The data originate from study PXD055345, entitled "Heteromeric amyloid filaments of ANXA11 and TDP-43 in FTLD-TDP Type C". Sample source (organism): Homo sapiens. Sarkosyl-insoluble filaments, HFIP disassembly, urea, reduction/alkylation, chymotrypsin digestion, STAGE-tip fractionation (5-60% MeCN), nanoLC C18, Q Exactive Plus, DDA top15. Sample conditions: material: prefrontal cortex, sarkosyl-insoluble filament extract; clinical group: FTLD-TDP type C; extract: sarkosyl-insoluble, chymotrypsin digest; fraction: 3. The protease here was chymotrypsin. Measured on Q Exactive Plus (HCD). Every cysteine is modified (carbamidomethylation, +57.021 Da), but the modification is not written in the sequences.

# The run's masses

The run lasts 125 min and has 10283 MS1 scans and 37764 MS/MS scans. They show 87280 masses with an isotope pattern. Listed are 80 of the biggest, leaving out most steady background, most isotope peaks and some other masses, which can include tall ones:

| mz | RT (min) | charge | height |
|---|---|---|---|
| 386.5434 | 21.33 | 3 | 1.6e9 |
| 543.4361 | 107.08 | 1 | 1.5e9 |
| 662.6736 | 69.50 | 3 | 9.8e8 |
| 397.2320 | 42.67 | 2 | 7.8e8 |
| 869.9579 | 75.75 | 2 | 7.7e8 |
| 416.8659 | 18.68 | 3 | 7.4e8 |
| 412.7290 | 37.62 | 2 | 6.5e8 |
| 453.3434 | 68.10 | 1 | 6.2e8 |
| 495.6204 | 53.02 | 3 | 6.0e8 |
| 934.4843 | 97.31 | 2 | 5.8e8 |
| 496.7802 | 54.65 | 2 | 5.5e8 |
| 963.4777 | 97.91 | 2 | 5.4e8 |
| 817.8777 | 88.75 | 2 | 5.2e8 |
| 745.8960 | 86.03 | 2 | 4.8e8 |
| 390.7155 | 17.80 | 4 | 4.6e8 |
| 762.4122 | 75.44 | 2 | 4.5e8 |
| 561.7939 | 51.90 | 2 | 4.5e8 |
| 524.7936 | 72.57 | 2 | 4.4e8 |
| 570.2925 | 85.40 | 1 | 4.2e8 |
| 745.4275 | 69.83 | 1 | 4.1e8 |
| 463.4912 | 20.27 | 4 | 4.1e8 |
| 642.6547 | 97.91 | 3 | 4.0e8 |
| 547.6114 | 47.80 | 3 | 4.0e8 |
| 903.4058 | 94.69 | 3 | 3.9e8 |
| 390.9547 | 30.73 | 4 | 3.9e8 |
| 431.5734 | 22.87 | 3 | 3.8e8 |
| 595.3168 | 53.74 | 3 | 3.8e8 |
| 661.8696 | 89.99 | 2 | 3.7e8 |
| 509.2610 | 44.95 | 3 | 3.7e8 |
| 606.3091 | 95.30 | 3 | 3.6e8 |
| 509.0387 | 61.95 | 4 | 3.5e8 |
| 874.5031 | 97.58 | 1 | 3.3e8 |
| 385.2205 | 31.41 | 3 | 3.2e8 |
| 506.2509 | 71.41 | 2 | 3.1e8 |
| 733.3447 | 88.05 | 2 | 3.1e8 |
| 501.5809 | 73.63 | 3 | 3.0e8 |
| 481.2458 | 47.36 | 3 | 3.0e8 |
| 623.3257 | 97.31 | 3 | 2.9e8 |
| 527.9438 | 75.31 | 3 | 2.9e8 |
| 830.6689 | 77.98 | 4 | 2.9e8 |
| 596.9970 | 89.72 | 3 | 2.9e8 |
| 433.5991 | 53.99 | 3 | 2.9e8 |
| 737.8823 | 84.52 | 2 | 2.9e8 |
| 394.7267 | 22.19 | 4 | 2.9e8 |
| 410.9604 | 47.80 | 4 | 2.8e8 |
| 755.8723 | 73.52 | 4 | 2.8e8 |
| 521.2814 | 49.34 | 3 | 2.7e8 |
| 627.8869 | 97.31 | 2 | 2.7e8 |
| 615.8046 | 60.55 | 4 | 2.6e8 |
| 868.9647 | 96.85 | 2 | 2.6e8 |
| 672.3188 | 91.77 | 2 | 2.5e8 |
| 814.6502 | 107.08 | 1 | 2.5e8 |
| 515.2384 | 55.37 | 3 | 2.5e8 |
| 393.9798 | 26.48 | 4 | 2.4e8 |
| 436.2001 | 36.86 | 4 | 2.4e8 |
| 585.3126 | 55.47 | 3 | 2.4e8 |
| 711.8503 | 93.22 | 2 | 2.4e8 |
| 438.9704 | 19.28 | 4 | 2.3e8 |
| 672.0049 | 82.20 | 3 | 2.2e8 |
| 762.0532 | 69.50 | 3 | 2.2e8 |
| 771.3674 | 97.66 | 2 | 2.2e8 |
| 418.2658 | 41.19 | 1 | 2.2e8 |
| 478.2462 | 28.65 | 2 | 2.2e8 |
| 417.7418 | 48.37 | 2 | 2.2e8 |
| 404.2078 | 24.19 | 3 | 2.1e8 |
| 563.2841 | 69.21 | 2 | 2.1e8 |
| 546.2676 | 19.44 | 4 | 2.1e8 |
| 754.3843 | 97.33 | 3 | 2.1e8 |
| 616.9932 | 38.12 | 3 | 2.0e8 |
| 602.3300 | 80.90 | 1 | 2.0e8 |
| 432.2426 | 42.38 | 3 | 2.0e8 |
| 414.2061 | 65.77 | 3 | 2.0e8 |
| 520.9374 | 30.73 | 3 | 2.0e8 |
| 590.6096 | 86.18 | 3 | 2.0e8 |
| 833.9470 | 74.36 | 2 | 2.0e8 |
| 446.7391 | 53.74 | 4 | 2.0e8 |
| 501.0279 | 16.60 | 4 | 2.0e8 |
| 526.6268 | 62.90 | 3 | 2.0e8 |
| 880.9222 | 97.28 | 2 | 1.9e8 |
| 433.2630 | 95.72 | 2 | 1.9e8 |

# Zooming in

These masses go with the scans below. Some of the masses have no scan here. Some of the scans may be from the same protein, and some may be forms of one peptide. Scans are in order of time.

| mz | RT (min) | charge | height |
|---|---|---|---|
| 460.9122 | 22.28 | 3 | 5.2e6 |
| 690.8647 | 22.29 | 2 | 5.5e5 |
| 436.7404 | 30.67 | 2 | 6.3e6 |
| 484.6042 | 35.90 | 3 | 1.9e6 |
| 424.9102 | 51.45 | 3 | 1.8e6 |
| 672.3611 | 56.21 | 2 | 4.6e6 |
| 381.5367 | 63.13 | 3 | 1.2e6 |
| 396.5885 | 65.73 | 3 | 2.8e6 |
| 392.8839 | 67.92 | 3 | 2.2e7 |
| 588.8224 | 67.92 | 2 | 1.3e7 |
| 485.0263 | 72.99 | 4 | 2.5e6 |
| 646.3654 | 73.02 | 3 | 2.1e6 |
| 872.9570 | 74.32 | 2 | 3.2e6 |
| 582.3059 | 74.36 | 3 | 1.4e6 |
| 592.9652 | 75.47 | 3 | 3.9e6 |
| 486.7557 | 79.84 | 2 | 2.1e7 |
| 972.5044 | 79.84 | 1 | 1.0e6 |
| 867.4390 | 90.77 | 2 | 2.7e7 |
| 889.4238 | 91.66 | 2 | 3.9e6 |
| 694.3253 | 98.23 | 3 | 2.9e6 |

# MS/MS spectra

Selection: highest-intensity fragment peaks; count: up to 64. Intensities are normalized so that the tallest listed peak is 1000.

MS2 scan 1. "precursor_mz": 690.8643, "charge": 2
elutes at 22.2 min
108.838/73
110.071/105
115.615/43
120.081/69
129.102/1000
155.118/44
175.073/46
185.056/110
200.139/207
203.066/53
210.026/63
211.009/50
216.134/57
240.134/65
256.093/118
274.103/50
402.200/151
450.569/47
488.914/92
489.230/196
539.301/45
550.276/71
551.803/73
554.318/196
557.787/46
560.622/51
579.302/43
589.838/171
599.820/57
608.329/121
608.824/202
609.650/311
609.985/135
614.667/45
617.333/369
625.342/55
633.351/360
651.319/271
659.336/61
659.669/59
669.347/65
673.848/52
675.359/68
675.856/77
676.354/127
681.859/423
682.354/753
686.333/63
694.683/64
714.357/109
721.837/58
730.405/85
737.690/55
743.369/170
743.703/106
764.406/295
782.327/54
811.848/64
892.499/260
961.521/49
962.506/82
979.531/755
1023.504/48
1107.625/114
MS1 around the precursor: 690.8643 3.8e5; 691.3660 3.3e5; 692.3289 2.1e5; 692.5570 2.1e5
Marked peaks: y4 = 550.276 | y5 +T = 651.319 | y6 +L = 764.406 | y7 +K = 892.499 | y8 +S = 979.531 | y9 +K = 1107.625 | y9++ = 554.318 | y10++ +A = 589.838 | y11++ +S = 633.351 | b2 +DS = 203.066 | b3 +A = 274.103 | b4 +K = 402.200 | b5 +S = 489.230 | b6 +K = 617.333 | b7 +L = 730.405 | b11++ = 608.329 | y8-H2O = 961.521 | y8-NH3 = 962.506 | b2-H2O = 185.056 | b3-H2O = 256.093 | b11-NH3++ = 599.820 | a2 = 175.073 | prec-H2O++ = 681.859 | prec-NH3++ = 682.354 | internal-AK = 200.139 | internal-KS = 216.134 | imm F = 120.081
Suggested sequence: DSAKSKLTRNNF (confidence 0.99)

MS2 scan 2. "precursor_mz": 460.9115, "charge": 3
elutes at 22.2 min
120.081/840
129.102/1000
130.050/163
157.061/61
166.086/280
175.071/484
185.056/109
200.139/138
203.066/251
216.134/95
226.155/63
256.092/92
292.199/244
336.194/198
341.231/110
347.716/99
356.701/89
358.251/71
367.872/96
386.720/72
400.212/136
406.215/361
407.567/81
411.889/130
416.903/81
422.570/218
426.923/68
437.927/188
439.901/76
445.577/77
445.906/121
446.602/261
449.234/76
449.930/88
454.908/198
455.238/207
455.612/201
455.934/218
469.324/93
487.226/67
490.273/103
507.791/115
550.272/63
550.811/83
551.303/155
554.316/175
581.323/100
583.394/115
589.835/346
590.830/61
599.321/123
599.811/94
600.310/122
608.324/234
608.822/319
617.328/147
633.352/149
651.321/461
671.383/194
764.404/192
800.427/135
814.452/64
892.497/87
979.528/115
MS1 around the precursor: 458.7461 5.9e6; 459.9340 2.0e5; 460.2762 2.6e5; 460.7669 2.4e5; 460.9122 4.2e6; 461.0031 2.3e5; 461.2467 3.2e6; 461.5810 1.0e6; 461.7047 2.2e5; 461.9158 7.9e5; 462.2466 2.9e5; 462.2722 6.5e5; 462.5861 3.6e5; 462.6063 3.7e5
The same neutral mass as scan 1, in a different charge state and at about the same time. Shared peaks include that scan's y4, y5, y6, y7, y8, y9++, y10++ and y11++.
Marked peaks: y1 +F = 166.086 | y4 +RNN = 550.272 | y5 +T = 651.321 | y6 +L = 764.404 | y7 +K = 892.497 | y8 +S = 979.528 | y8++ = 490.273 | y9++ +K = 554.316 | y10++ +A = 589.835 | y11++ +S = 633.352 | y11+++ = 422.570 | b2 +DS = 203.066 | b6 = 617.328 | b10++ = 551.303 | b11++ +N = 608.324 | y10-NH3++ = 581.323 | b2-H2O = 185.056 | b3-H2O = 256.092 | b7-H2O++ = 356.701 | b11-NH3++ = 599.811 | a2 = 175.071 | prec-H2O+++ = 454.908 | prec-NH3+++ = 455.238 | internal-AK = 200.139 | internal-KS = 216.134 | imm F = 120.081 | b11-NH3++ iso1 = 600.310 | b11++ iso1 = 608.822
Suggested sequence: DSAKSKLTRNNF (confidence 0.99)

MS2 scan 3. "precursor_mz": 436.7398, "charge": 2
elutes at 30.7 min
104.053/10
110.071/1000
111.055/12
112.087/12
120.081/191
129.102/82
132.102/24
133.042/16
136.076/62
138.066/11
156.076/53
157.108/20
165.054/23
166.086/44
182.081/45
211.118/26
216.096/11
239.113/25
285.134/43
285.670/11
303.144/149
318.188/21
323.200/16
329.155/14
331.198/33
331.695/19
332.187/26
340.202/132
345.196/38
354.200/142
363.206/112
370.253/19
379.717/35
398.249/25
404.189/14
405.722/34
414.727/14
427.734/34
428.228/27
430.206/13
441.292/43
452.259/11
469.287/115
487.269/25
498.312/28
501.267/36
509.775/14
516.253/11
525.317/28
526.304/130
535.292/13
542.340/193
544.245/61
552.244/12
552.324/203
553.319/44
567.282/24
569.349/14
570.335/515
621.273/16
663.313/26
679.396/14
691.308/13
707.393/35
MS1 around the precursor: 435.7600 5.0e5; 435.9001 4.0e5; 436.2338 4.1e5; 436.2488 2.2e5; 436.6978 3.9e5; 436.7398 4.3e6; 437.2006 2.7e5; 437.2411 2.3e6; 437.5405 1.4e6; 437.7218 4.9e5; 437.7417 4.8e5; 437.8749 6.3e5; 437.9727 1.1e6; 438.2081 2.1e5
Marked peaks: y1 +F = 166.086 | y2 +H = 303.144 | y3 +T = 404.189 | b4 = 398.249 | b5 +A = 469.287 | b6 +T = 570.335 | b6++ = 285.670 | b7 +H = 707.393 | b7++ = 354.200 | y2-H2O = 285.134 | b2-NH3 = 211.118 | b5-NH3 = 452.259 | b6-H2O = 552.324 | b7-H2O++ = 345.196 | a4 = 370.253 | a5 = 441.292 | a6 = 542.340 | a7 = 679.396 | prec-H2O++ = 427.734 | prec-NH3++ = 428.228 | internal-TH = 239.113 | imm H = 110.071 | imm R-NH3 = 112.087 | imm F = 120.081
Suggested sequence: RAGIATHF (confidence 0.99)

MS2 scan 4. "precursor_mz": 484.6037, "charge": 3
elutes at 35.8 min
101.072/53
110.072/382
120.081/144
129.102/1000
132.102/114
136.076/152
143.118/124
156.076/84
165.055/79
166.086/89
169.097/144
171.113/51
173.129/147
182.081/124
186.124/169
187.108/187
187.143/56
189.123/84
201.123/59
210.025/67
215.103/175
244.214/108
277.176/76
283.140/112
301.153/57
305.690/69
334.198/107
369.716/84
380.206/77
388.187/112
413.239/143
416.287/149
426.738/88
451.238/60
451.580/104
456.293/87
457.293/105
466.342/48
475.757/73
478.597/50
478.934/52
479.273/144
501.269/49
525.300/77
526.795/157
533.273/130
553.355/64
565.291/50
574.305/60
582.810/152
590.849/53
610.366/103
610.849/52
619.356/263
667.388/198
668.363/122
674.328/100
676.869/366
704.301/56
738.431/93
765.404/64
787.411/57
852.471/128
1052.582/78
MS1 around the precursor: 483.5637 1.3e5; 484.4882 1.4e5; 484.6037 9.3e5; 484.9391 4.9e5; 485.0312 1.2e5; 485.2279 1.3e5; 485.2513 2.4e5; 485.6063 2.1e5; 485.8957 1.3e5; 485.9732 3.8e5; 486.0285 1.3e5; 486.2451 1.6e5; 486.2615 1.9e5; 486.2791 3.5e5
Marked peaks: y1 +L = 132.102 | y2 +G = 189.123 | y4 +KV = 416.287 | y5++ +H = 277.176 | y6 +G = 610.366 | y6++ = 305.690 | y7 +G = 667.388 | y7++ = 334.198 | y8 +A = 738.431 | y8++ = 369.716 | y9 +N = 852.471 | y9++ = 426.738 | y11 +SI = 1052.582 | y11++ = 526.795 | y12++ +K = 590.849 | y13++ +G = 619.356 | y13+++ = 413.239 | y14++ +D = 676.869 | y14+++ = 451.580 | b2 +VD = 215.103 | b12++ = 582.810 | y2-H2O = 171.113 | y13-NH3++ = 610.849 | a2 = 187.108 | prec-H2O+++ = 478.597 | prec-NH3+++ = 478.934 | internal-SI-CO = 173.129 | internal-GK = 186.124 | internal-SI = 201.123 | internal-DGK = 301.153 | internal-GGHK = 380.206 | imm H = 110.072
Suggested sequence: VDGKSINAGGHKVGL (confidence 0.99)

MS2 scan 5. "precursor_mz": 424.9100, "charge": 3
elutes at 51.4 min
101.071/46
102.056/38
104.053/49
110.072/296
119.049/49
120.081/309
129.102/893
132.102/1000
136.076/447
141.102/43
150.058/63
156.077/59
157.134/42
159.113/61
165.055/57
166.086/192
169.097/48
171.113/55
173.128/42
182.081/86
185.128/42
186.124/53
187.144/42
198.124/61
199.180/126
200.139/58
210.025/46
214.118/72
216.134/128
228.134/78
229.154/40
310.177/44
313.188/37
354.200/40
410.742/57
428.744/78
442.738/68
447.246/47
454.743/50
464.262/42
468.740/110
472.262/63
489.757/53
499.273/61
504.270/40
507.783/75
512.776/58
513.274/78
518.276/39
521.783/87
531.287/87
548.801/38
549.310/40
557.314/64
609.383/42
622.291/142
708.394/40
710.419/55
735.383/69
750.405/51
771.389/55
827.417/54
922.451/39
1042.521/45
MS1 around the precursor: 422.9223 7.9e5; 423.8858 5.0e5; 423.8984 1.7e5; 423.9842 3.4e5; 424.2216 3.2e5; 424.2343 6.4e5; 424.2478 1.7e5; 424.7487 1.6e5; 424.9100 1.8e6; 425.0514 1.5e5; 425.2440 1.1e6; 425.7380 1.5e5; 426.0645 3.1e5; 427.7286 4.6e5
Marked peaks: y1 +L = 132.102 | b2 +KS = 216.134 | b3 +P = 313.188 | b7 = 771.389 | b8++ +I = 442.738 | b10++ +AS = 521.783 | y8-NH3++ = 428.744 | y9-NH3++ = 472.262 | b2-H2O = 198.124 | b10-H2O++ = 512.776 | b10-NH3++ = 513.274 | imm E = 102.056
Suggested sequence: KSPSKENIASVL (confidence 0.99)

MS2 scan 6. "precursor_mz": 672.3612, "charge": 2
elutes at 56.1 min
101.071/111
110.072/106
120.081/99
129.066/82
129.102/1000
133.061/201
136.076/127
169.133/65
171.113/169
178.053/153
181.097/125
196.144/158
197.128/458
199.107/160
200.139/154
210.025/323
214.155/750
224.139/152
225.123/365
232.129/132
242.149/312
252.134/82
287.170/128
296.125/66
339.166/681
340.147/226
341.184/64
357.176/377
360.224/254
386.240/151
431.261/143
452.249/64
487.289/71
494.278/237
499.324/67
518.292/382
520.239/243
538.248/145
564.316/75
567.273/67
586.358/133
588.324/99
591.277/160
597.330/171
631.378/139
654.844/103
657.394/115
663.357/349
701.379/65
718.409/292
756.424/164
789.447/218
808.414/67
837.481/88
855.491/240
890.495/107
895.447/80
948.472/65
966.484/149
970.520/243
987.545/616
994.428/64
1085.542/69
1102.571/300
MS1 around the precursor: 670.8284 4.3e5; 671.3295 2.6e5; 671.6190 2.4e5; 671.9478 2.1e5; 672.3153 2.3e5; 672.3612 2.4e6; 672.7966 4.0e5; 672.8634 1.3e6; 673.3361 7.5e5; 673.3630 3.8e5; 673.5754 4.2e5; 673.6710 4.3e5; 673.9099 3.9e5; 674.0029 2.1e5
Marked peaks: y1 +N = 133.061 | y2 +V = 232.129 | y3 +K = 360.224 | y4 +A = 431.261 | y5 +S = 518.292 | y6 +I = 631.378 | y7 +S = 718.409 | y8 +A = 789.447 | y9 +T = 890.495 | y10 +P = 987.545 | y10++ = 494.278 | y11 +D = 1102.571 | b2 +QL = 242.149 | b3 +D = 357.176 | y7-NH3 = 701.379 | y10-NH3 = 970.520 | y11-NH3 = 1085.542 | b2-H2O = 224.139 | b2-NH3 = 225.123 | b3-H2O = 339.166 | b3-NH3 = 340.147 | b5-NH3 = 538.248 | b8-H2O = 808.414 | b9-H2O = 895.447 | b10-H2O = 966.484 | b12-H2O++ = 597.330 | a1 = 101.071 | a2 = 214.155 | prec-H2O++ = 663.357 | internal-PT-CO = 171.113 | internal-PT-H2O = 181.097 | internal-PT = 199.107 | internal-AK = 200.139 | internal-SAK = 287.170 | internal-SAKV = 386.240
Suggested sequence: QLDPTASISAKVN (confidence 0.99)

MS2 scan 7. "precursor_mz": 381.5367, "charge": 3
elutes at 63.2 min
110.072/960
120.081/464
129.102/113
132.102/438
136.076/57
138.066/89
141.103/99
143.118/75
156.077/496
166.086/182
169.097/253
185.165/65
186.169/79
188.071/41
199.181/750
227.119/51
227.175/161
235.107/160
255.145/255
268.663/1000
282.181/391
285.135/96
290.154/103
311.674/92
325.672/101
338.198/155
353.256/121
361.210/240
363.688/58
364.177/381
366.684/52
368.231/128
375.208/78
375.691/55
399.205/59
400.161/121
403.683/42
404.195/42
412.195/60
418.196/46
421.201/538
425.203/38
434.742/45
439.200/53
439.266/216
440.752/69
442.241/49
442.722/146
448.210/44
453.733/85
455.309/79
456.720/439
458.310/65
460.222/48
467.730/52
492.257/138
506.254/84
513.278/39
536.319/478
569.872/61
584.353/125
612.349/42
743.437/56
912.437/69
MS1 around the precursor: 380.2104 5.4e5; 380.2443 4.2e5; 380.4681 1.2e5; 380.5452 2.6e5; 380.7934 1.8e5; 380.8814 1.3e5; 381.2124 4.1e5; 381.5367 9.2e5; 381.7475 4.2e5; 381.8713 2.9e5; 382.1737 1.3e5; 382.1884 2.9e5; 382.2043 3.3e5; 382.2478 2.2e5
Marked peaks: y1 +L = 132.102 | y4 +RAV = 458.310 | y7 +EGV = 743.437 | y8++ +H = 440.752 | b3 +DFH = 400.161 | b7++ = 421.201 | b8 +A = 912.437 | b8++ = 456.720 | b9++ +V = 506.254 | b7-H2O++ = 412.195 | b8-NH3++ = 448.210 | a2 = 235.107 | internal-EGVR = 442.241 | imm H = 110.072 | imm F = 120.081
Suggested sequence: DFHEGVRAVL (confidence 0.99)

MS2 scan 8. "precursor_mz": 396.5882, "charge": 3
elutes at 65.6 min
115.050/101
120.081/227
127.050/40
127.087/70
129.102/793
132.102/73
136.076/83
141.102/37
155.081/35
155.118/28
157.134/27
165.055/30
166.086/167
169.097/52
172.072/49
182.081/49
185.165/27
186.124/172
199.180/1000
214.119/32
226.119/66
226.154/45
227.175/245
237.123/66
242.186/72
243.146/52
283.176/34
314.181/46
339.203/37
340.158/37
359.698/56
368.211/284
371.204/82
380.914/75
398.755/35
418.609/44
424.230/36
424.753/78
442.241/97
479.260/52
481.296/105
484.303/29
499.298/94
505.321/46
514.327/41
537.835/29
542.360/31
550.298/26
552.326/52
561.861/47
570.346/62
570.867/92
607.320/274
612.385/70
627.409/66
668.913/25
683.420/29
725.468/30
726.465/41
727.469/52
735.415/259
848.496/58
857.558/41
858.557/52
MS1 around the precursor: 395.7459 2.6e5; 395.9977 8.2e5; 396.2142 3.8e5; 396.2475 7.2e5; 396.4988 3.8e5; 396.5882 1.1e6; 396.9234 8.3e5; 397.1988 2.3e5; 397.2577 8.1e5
Marked peaks: y1 +F = 166.086 | y2 +A = 237.123 | y5 +GGK = 479.260 | y6 +A = 550.298 | y7 +G = 607.320 | y8 +K = 735.415 | y8++ = 368.211 | y9 +I = 848.496 | y9++ = 424.753 | y10++ +I = 481.296 | y11++ +I = 537.835 | b2 +LI = 227.175 | y8-NH3++ = 359.698 | a2 = 199.180 | internal-GG = 115.050 | internal-KG = 186.124 | internal-IK = 242.186 | internal-GGK = 243.146 | internal-KGAG = 314.181 | imm F = 120.081
Suggested sequence: LIIIKGAGGKAF (confidence 0.99)

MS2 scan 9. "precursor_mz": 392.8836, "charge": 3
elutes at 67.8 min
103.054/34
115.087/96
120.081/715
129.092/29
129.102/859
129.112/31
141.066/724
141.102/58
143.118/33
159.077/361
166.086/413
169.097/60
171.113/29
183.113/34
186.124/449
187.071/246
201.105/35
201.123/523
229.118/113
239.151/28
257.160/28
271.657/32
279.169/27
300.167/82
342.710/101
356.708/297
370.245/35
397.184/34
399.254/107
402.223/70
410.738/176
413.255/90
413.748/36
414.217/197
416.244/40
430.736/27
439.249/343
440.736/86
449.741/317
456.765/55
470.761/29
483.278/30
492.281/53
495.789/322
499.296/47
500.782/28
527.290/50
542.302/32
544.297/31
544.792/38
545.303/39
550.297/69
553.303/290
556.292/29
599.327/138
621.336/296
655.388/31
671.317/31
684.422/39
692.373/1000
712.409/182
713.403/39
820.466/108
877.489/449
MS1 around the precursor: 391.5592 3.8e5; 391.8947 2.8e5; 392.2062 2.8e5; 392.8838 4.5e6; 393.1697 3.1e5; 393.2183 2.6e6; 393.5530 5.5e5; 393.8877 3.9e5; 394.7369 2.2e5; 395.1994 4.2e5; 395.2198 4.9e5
Marked peaks: y1 +F = 166.086 | y2 +I = 279.169 | y4 +RD = 550.297 | y5 +A = 621.336 | y6 +A = 692.373 | y7 +K = 820.466 | y7++ = 410.738 | y8 +G = 877.489 | y8++ = 439.249 | y9++ +L = 495.789 | y10++ +D = 553.303 | b2 +AD = 187.071 | b9++ = 449.741 | y7-NH3++ = 402.223 | y8-NH3++ = 430.736 | y10-H2O++ = 544.297 | y10-NH3++ = 544.792 | b9-H2O++ = 440.736 | a2 = 159.077 | internal-LG-CO = 143.118 | internal-LG = 171.113 | internal-GK = 186.124 | internal-DL-CO = 201.123 | internal-DL = 229.118 | internal-GKA = 257.160 | internal-LGKA = 370.245 | imm F = 120.081 | imm R = 129.112
Suggested sequence: ADLGKAARDIF (confidence 0.99)

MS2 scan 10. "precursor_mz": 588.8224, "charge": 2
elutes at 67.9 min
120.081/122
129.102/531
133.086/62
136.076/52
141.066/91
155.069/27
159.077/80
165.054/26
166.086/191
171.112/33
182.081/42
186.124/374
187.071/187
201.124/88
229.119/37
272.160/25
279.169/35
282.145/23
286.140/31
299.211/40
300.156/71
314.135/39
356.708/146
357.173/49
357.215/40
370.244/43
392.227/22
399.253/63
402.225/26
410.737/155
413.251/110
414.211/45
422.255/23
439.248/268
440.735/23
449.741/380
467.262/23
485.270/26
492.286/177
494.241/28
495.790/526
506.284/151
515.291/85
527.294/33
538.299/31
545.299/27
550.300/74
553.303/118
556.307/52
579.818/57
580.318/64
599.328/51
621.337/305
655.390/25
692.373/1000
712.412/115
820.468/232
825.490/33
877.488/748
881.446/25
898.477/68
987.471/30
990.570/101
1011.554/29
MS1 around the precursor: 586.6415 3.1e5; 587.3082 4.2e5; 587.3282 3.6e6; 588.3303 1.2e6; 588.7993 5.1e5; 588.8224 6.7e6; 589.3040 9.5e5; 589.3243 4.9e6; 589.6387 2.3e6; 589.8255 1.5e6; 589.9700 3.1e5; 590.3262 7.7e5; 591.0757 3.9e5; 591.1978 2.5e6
The same neutral mass as scan 9, at another charge and at about the same time. Shared peaks include scan 9's y5, y6, y7, y7++, y8, y8++, y9++ and y10++.
Marked peaks: y1 +F = 166.086 | y2 +I = 279.169 | y4 +RD = 550.300 | y5 +A = 621.337 | y6 +A = 692.373 | y7 +K = 820.468 | y7++ = 410.737 | y8 +G = 877.488 | y8++ = 439.248 | y9 +L = 990.570 | y9++ = 495.790 | y10++ +D = 553.303 | b2 +AD = 187.071 | b3 +L = 300.156 | b4 +G = 357.173 | b5 +K = 485.270 | b6 +A = 556.307 | b8++ +AR = 392.227 | b9 +D = 898.477 | b9++ = 449.741 | b10 +I = 1011.554 | b10++ = 506.284 | y7-NH3++ = 402.225 | b3-H2O = 282.145 | b5-H2O = 467.262 | b6-H2O = 538.299 | b9-NH3 = 881.446 | b9-H2O++ = 440.735 | a2 = 159.077 | a3 = 272.160 | prec-H2O++ = 579.818 | internal-LG = 171.112 | internal-GK = 186.124 | internal-DL-CO = 201.124 | internal-DL = 229.119 | internal-DLG = 286.140 | internal-LGKA = 370.244 | internal-AARD = 414.211 | imm F = 120.081 | prec-H2O++ iso1 = 580.318
Suggested sequence: ADLGKAARDIF (confidence 0.99)

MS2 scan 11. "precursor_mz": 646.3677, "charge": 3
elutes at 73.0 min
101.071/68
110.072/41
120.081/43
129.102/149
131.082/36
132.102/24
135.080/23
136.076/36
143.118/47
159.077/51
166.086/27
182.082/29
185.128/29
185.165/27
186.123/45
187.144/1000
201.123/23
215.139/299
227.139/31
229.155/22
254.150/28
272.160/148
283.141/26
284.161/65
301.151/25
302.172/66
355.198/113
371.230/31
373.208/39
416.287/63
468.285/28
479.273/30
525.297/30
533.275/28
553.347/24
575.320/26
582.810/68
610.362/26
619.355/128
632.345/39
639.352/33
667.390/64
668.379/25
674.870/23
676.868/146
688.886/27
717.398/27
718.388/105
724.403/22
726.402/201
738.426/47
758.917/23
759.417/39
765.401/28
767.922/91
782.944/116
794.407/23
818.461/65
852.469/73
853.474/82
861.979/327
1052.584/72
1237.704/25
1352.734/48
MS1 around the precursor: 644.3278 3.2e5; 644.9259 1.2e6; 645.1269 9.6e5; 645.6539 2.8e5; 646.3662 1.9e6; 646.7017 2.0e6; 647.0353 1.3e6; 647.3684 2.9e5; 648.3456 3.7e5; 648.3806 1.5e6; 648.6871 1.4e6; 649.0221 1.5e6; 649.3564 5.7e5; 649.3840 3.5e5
Compared with scan 4, this peptide measures about 485.29 Da heavier. The peaks in common include scan 4's y4, y6, y7, y8, y9, y11, y13++ and y14++.
Marked peaks: y1 +L = 132.102 | y4 +KVG = 416.287 | y5 +H = 553.347 | y6 +G = 610.362 | y7 +G = 667.390 | y8 +A = 738.426 | y9 +N = 852.469 | y11 +SI = 1052.584 | y13 +GK = 1237.704 | y13++ = 619.355 | y14 +D = 1352.734 | y14++ = 676.868 | y15++ +V = 726.402 | y16++ +L = 782.944 | y17++ +A = 818.461 | y18++ +S = 861.979 | b2 +TL = 215.139 | b3 +S = 302.172 | b4 +A = 373.208 | y15-H2O++ = 717.398 | b3-H2O = 284.161 | b4-H2O = 355.198 | b5-H2O = 468.285 | a2 = 187.144 | internal-SA-CO = 131.082 | internal-SA = 159.077 | internal-AL = 185.128 | internal-GK = 186.123 | internal-LS = 201.123 | internal-LSA-H2O = 254.150 | internal-LSA = 272.160 | internal-DGK = 301.151 | internal-SALV = 371.230 | imm H = 110.072
Suggested sequence: TLSALVDGKSINAGGHKVGL (confidence 0.99)

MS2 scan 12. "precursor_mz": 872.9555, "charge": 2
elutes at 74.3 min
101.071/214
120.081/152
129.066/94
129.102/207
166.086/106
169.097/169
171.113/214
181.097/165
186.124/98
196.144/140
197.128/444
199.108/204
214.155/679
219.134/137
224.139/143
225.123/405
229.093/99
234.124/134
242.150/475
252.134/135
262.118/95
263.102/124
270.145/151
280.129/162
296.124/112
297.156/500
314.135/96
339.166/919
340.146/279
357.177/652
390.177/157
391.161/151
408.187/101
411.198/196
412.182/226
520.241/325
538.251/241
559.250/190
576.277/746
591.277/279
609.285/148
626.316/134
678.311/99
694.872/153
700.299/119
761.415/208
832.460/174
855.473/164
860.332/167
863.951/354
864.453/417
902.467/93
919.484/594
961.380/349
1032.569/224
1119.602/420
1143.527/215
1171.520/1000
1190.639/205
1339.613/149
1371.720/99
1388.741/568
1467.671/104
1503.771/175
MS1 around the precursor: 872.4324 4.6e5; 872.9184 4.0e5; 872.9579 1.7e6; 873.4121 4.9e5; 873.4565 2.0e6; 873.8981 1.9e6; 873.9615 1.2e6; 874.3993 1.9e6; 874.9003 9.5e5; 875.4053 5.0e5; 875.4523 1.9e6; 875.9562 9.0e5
Against scan 6, the neutral mass is about 401.19 Da heavier. Recurring here: that scan's b2 and b3. Moved by the same mass: that scan's y3 to 761.415 (y7 here), y4 to 832.460 (y8 here), y5 to 919.484 (y9 here), y6 to 1032.569 (y10 here), y7 to 1119.602 (y11 here).
Marked peaks: y2 +SL = 219.134 | y7 = 761.415 | y8 +A = 832.460 | y9 +S = 919.484 | y10 +I = 1032.569 | y11 +S = 1119.602 | y12 +A = 1190.639 | y14 +PT = 1388.741 | y14++ = 694.872 | y15 +D = 1503.771 | b2 +QL = 242.150 | b3 +D = 357.177 | b6 +PTA = 626.316 | y9-NH3 = 902.467 | y14-NH3 = 1371.720 | b2-H2O = 224.139 | b2-NH3 = 225.123 | b3-H2O = 339.166 | b5-NH3 = 538.251 | b6-NH3 = 609.285 | a1 = 101.071 | a2 = 214.155 | prec-H2O++ = 863.951 | prec-NH3++ = 864.453 | internal-PT-CO = 171.113 | internal-PT-H2O = 181.097 | internal-PT = 199.108 | internal-NN = 229.093 | internal-PTA-H2O = 252.134 | internal-PTA = 270.145 | internal-DPT-H2O = 296.124 | internal-DPT = 314.135
Suggested sequence: QLDPTASISAKVNNSSL (confidence 0.99)

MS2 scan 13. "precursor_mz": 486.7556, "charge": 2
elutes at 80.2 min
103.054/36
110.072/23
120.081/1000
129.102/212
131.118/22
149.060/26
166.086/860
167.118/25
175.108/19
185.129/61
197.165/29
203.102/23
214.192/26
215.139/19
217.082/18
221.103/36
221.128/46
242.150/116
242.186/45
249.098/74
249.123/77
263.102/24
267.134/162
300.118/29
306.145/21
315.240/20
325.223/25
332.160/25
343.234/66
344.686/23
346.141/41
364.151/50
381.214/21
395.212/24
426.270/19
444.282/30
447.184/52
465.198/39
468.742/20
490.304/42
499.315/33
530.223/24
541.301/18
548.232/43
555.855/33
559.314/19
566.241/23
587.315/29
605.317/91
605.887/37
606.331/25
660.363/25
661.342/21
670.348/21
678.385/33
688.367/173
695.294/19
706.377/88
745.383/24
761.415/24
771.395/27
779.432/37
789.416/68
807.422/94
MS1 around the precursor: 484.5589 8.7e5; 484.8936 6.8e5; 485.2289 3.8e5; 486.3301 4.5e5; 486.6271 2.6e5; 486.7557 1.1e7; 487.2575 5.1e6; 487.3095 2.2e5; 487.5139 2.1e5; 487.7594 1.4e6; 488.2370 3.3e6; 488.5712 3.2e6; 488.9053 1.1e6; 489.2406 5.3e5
Marked peaks: y1 +F = 166.086 | y2 +T = 267.134 | b2 +KL = 242.186 | b3 +T = 343.234 | b4 +F = 490.304 | b6 +DT = 706.377 | b7 +T = 807.422 | y2-H2O = 249.123 | y4-H2O = 465.198 | b3-H2O = 325.223 | b5-H2O = 587.315 | b6-H2O = 688.367 | b6-H2O++ = 344.686 | b7-H2O = 789.416 | b7-H2O++ = 395.212 | a2 = 214.192 | a3 = 315.240 | a6 = 678.385 | a7 = 779.432 | internal-TT-CO = 175.108 | internal-TT = 203.102 | internal-LT = 215.139 | internal-DT = 217.082 | internal-FD = 263.102 | internal-TFD-H2O = 346.141 | internal-TFD = 364.151 | imm F = 120.081
Suggested sequence: KLTFDTTF (confidence 0.99)

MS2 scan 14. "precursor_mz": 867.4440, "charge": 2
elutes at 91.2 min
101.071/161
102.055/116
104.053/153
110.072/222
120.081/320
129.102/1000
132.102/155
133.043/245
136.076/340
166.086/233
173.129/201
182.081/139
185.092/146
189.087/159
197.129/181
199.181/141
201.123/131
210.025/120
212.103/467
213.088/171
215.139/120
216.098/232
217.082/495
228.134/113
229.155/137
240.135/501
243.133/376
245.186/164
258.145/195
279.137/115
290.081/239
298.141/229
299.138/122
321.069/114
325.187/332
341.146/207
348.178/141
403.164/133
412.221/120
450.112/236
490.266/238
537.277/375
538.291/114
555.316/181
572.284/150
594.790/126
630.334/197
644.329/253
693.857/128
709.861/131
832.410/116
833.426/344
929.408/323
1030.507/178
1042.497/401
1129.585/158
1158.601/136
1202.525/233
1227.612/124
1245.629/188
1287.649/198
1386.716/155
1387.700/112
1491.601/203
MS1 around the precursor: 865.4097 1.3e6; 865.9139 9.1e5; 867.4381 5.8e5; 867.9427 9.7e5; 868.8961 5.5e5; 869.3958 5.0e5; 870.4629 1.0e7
Marked peaks: y1 +L = 132.102 | y3 +SE = 348.178 | b2 +KE = 258.145 | b5 +PSI = 555.316 | b10++ = 594.790 | b11 +V = 1287.649 | b11++ = 644.329 | b12 +V = 1386.716 | b12++ = 693.857 | y2-H2O = 243.133 | b2-H2O = 240.135 | b5-NH3 = 538.291 | imm E = 102.055 | imm M = 104.053 | imm C(cam) = 133.043
Suggested sequence: KEPSIKCVDMVVSEL (confidence 0.90)

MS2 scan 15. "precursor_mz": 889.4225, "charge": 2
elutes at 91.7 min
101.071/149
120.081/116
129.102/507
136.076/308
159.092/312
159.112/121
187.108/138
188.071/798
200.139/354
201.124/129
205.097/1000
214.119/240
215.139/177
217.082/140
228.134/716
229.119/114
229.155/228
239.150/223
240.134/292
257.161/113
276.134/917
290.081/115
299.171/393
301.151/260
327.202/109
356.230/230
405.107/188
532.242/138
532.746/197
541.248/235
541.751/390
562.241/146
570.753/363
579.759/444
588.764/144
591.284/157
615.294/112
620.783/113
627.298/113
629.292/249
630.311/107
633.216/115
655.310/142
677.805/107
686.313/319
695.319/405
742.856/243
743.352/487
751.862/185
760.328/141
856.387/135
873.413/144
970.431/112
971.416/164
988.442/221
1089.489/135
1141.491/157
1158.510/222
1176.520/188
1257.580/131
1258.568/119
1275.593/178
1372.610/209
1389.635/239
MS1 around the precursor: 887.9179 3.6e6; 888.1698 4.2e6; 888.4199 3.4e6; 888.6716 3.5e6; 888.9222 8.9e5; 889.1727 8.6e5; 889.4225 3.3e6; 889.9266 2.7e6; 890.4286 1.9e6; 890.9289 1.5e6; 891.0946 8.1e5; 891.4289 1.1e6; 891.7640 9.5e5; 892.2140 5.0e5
Marked peaks: y1 +W = 205.097 | y2 +A = 276.134 | b2 +QK = 257.161 | b3 +V = 356.230 | b6 +CED = 760.328 | b7 +L = 873.413 | b8 +D = 988.442 | b9 +T = 1089.489 | b10 +S = 1176.520 | b10++ = 588.764 | b11 +V = 1275.593 | b12 +N = 1389.635 | b12++ = 695.319 | b13++ +L = 751.862 | b2-H2O = 239.150 | b2-NH3 = 240.134 | b5-H2O = 627.298 | b7-NH3 = 856.387 | b8-H2O = 970.431 | b8-NH3 = 971.416 | b10-H2O = 1158.510 | b10-H2O++ = 579.759 | b11-H2O = 1257.580 | b11-NH3 = 1258.568 | b11-H2O++ = 629.292 | b12-NH3 = 1372.610 | b12-H2O++ = 686.313 | b13-H2O++ = 742.856 | b13-NH3++ = 743.352 | a1 = 101.071 | internal-SV-CO = 159.112 | internal-SV = 187.108 | internal-NL-CO = 200.139 | internal-DL-CO = 201.124 | internal-VN = 214.119 | internal-DT = 217.082 | internal-NL = 228.134 | internal-DL = 229.119 | internal-CE = 290.081 | internal-NLA = 299.171 | internal-SVN = 301.151 | internal-VNL = 327.202 | internal-CED = 405.107 | imm W = 159.092
Suggested sequence: QKVCEDLDTSVNLAW (confidence 0.99)

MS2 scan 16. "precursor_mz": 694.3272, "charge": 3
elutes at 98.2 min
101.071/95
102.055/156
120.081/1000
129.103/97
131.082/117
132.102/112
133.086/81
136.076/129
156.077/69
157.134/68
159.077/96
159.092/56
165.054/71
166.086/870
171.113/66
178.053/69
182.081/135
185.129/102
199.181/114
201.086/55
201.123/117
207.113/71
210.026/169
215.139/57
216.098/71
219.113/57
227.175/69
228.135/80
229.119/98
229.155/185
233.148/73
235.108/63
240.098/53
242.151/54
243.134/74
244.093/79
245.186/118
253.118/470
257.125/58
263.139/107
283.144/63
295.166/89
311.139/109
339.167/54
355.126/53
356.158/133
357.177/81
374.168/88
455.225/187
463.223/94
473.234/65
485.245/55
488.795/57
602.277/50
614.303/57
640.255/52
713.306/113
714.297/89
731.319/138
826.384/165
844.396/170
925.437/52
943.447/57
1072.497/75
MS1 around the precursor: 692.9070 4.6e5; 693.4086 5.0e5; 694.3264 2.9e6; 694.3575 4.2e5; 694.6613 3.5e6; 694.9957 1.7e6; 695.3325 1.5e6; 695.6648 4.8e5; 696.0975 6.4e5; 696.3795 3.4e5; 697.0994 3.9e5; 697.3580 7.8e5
Marked peaks: y1 +F = 166.086 | y2 +S = 253.118 | y6 = 640.255 | b2 +SA = 159.077 | b4 +NT = 374.168 | b5 +V = 473.234 | b6 +E = 602.277 | b7 +E = 731.319 | b8 +I = 844.396 | y2-H2O = 235.108 | b4-H2O = 356.158 | b5-H2O = 455.225 | b7-H2O = 713.306 | b7-NH3 = 714.297 | b8-H2O = 826.384 | a2 = 131.082 | internal-II-CO = 199.181 | internal-TV = 201.123 | internal-EI-CO = 215.139 | internal-NT = 216.098 | internal-II = 227.175 | internal-NL = 228.135 | internal-VE = 229.119 | internal-LQ = 242.151 | internal-EI = 243.134 | internal-EN = 244.093 | internal-QQ = 257.125 | internal-IEN-H2O = 339.167 | internal-IEN = 357.177 | imm Q = 101.071 | imm E = 102.055 | imm F = 120.081
Suggested sequence: SANTVEEIIENLQQDGSSF (confidence 0.99)

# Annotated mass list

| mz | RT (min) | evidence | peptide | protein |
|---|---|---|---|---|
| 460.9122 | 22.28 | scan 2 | DSAKSKLTRNNF | VDAC2 |
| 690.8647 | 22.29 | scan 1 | DSAKSKLTRNNF | VDAC2 |
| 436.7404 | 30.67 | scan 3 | RAGIATHF | HIBCH |
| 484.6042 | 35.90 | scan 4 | VDGKSINAGGHKVGL | VDAC2 |
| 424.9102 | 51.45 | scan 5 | KSPSKENIASVL | HIBCH |
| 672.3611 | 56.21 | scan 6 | QLDPTASISAKVN | VDAC2 |
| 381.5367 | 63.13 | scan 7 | DFHEGVRAVL | HIBCH |
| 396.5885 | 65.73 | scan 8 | LIIIKGAGGKAF | HIBCH |
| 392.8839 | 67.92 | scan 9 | ADLGKAARDIF | VDAC2 |
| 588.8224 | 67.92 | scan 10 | ADLGKAARDIF | VDAC2 |
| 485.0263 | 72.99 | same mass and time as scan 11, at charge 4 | TLSALVDGKSINAGGHKVGL | VDAC2 |
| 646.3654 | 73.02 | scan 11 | TLSALVDGKSINAGGHKVGL | VDAC2 |
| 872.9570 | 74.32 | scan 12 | QLDPTASISAKVNNSSL | VDAC2 |
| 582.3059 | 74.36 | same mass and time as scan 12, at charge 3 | QLDPTASISAKVNNSSL | VDAC2 |
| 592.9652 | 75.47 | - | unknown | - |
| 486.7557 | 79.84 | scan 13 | KLTFDTTF | VDAC2 |
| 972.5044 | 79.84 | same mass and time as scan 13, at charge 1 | KLTFDTTF | VDAC2 |
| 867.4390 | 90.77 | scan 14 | KEPSIKCVDMVVSEL | a variant or close relative of DNM1 |
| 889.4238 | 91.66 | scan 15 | QKVCEDLDTSVNLAW | VDAC2 |
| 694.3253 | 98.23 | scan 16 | SANTVEEIIENLQQDGSSF | HIBCH |

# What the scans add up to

- Scans 1, 2, 4, 6, 9, 10, 11, 12, 13 and 15: 8 peptides of Non-selective voltage-gated ion channel VDAC2 (VDAC2, P45880). These scans cover residues 19-29, 107-114, 169-180, 207-221, 237-253 and 269-288 of its 294 residues.
- Scans 3, 5, 7, 8 and 16: 5 peptides of 3-hydroxyisobutyryl-CoA hydrolase, mitochondrial (HIBCH, Q6NVY1). These scans cover residues 83-94, 209-216, 233-244, 273-291 and 341-350 of its 386 residues.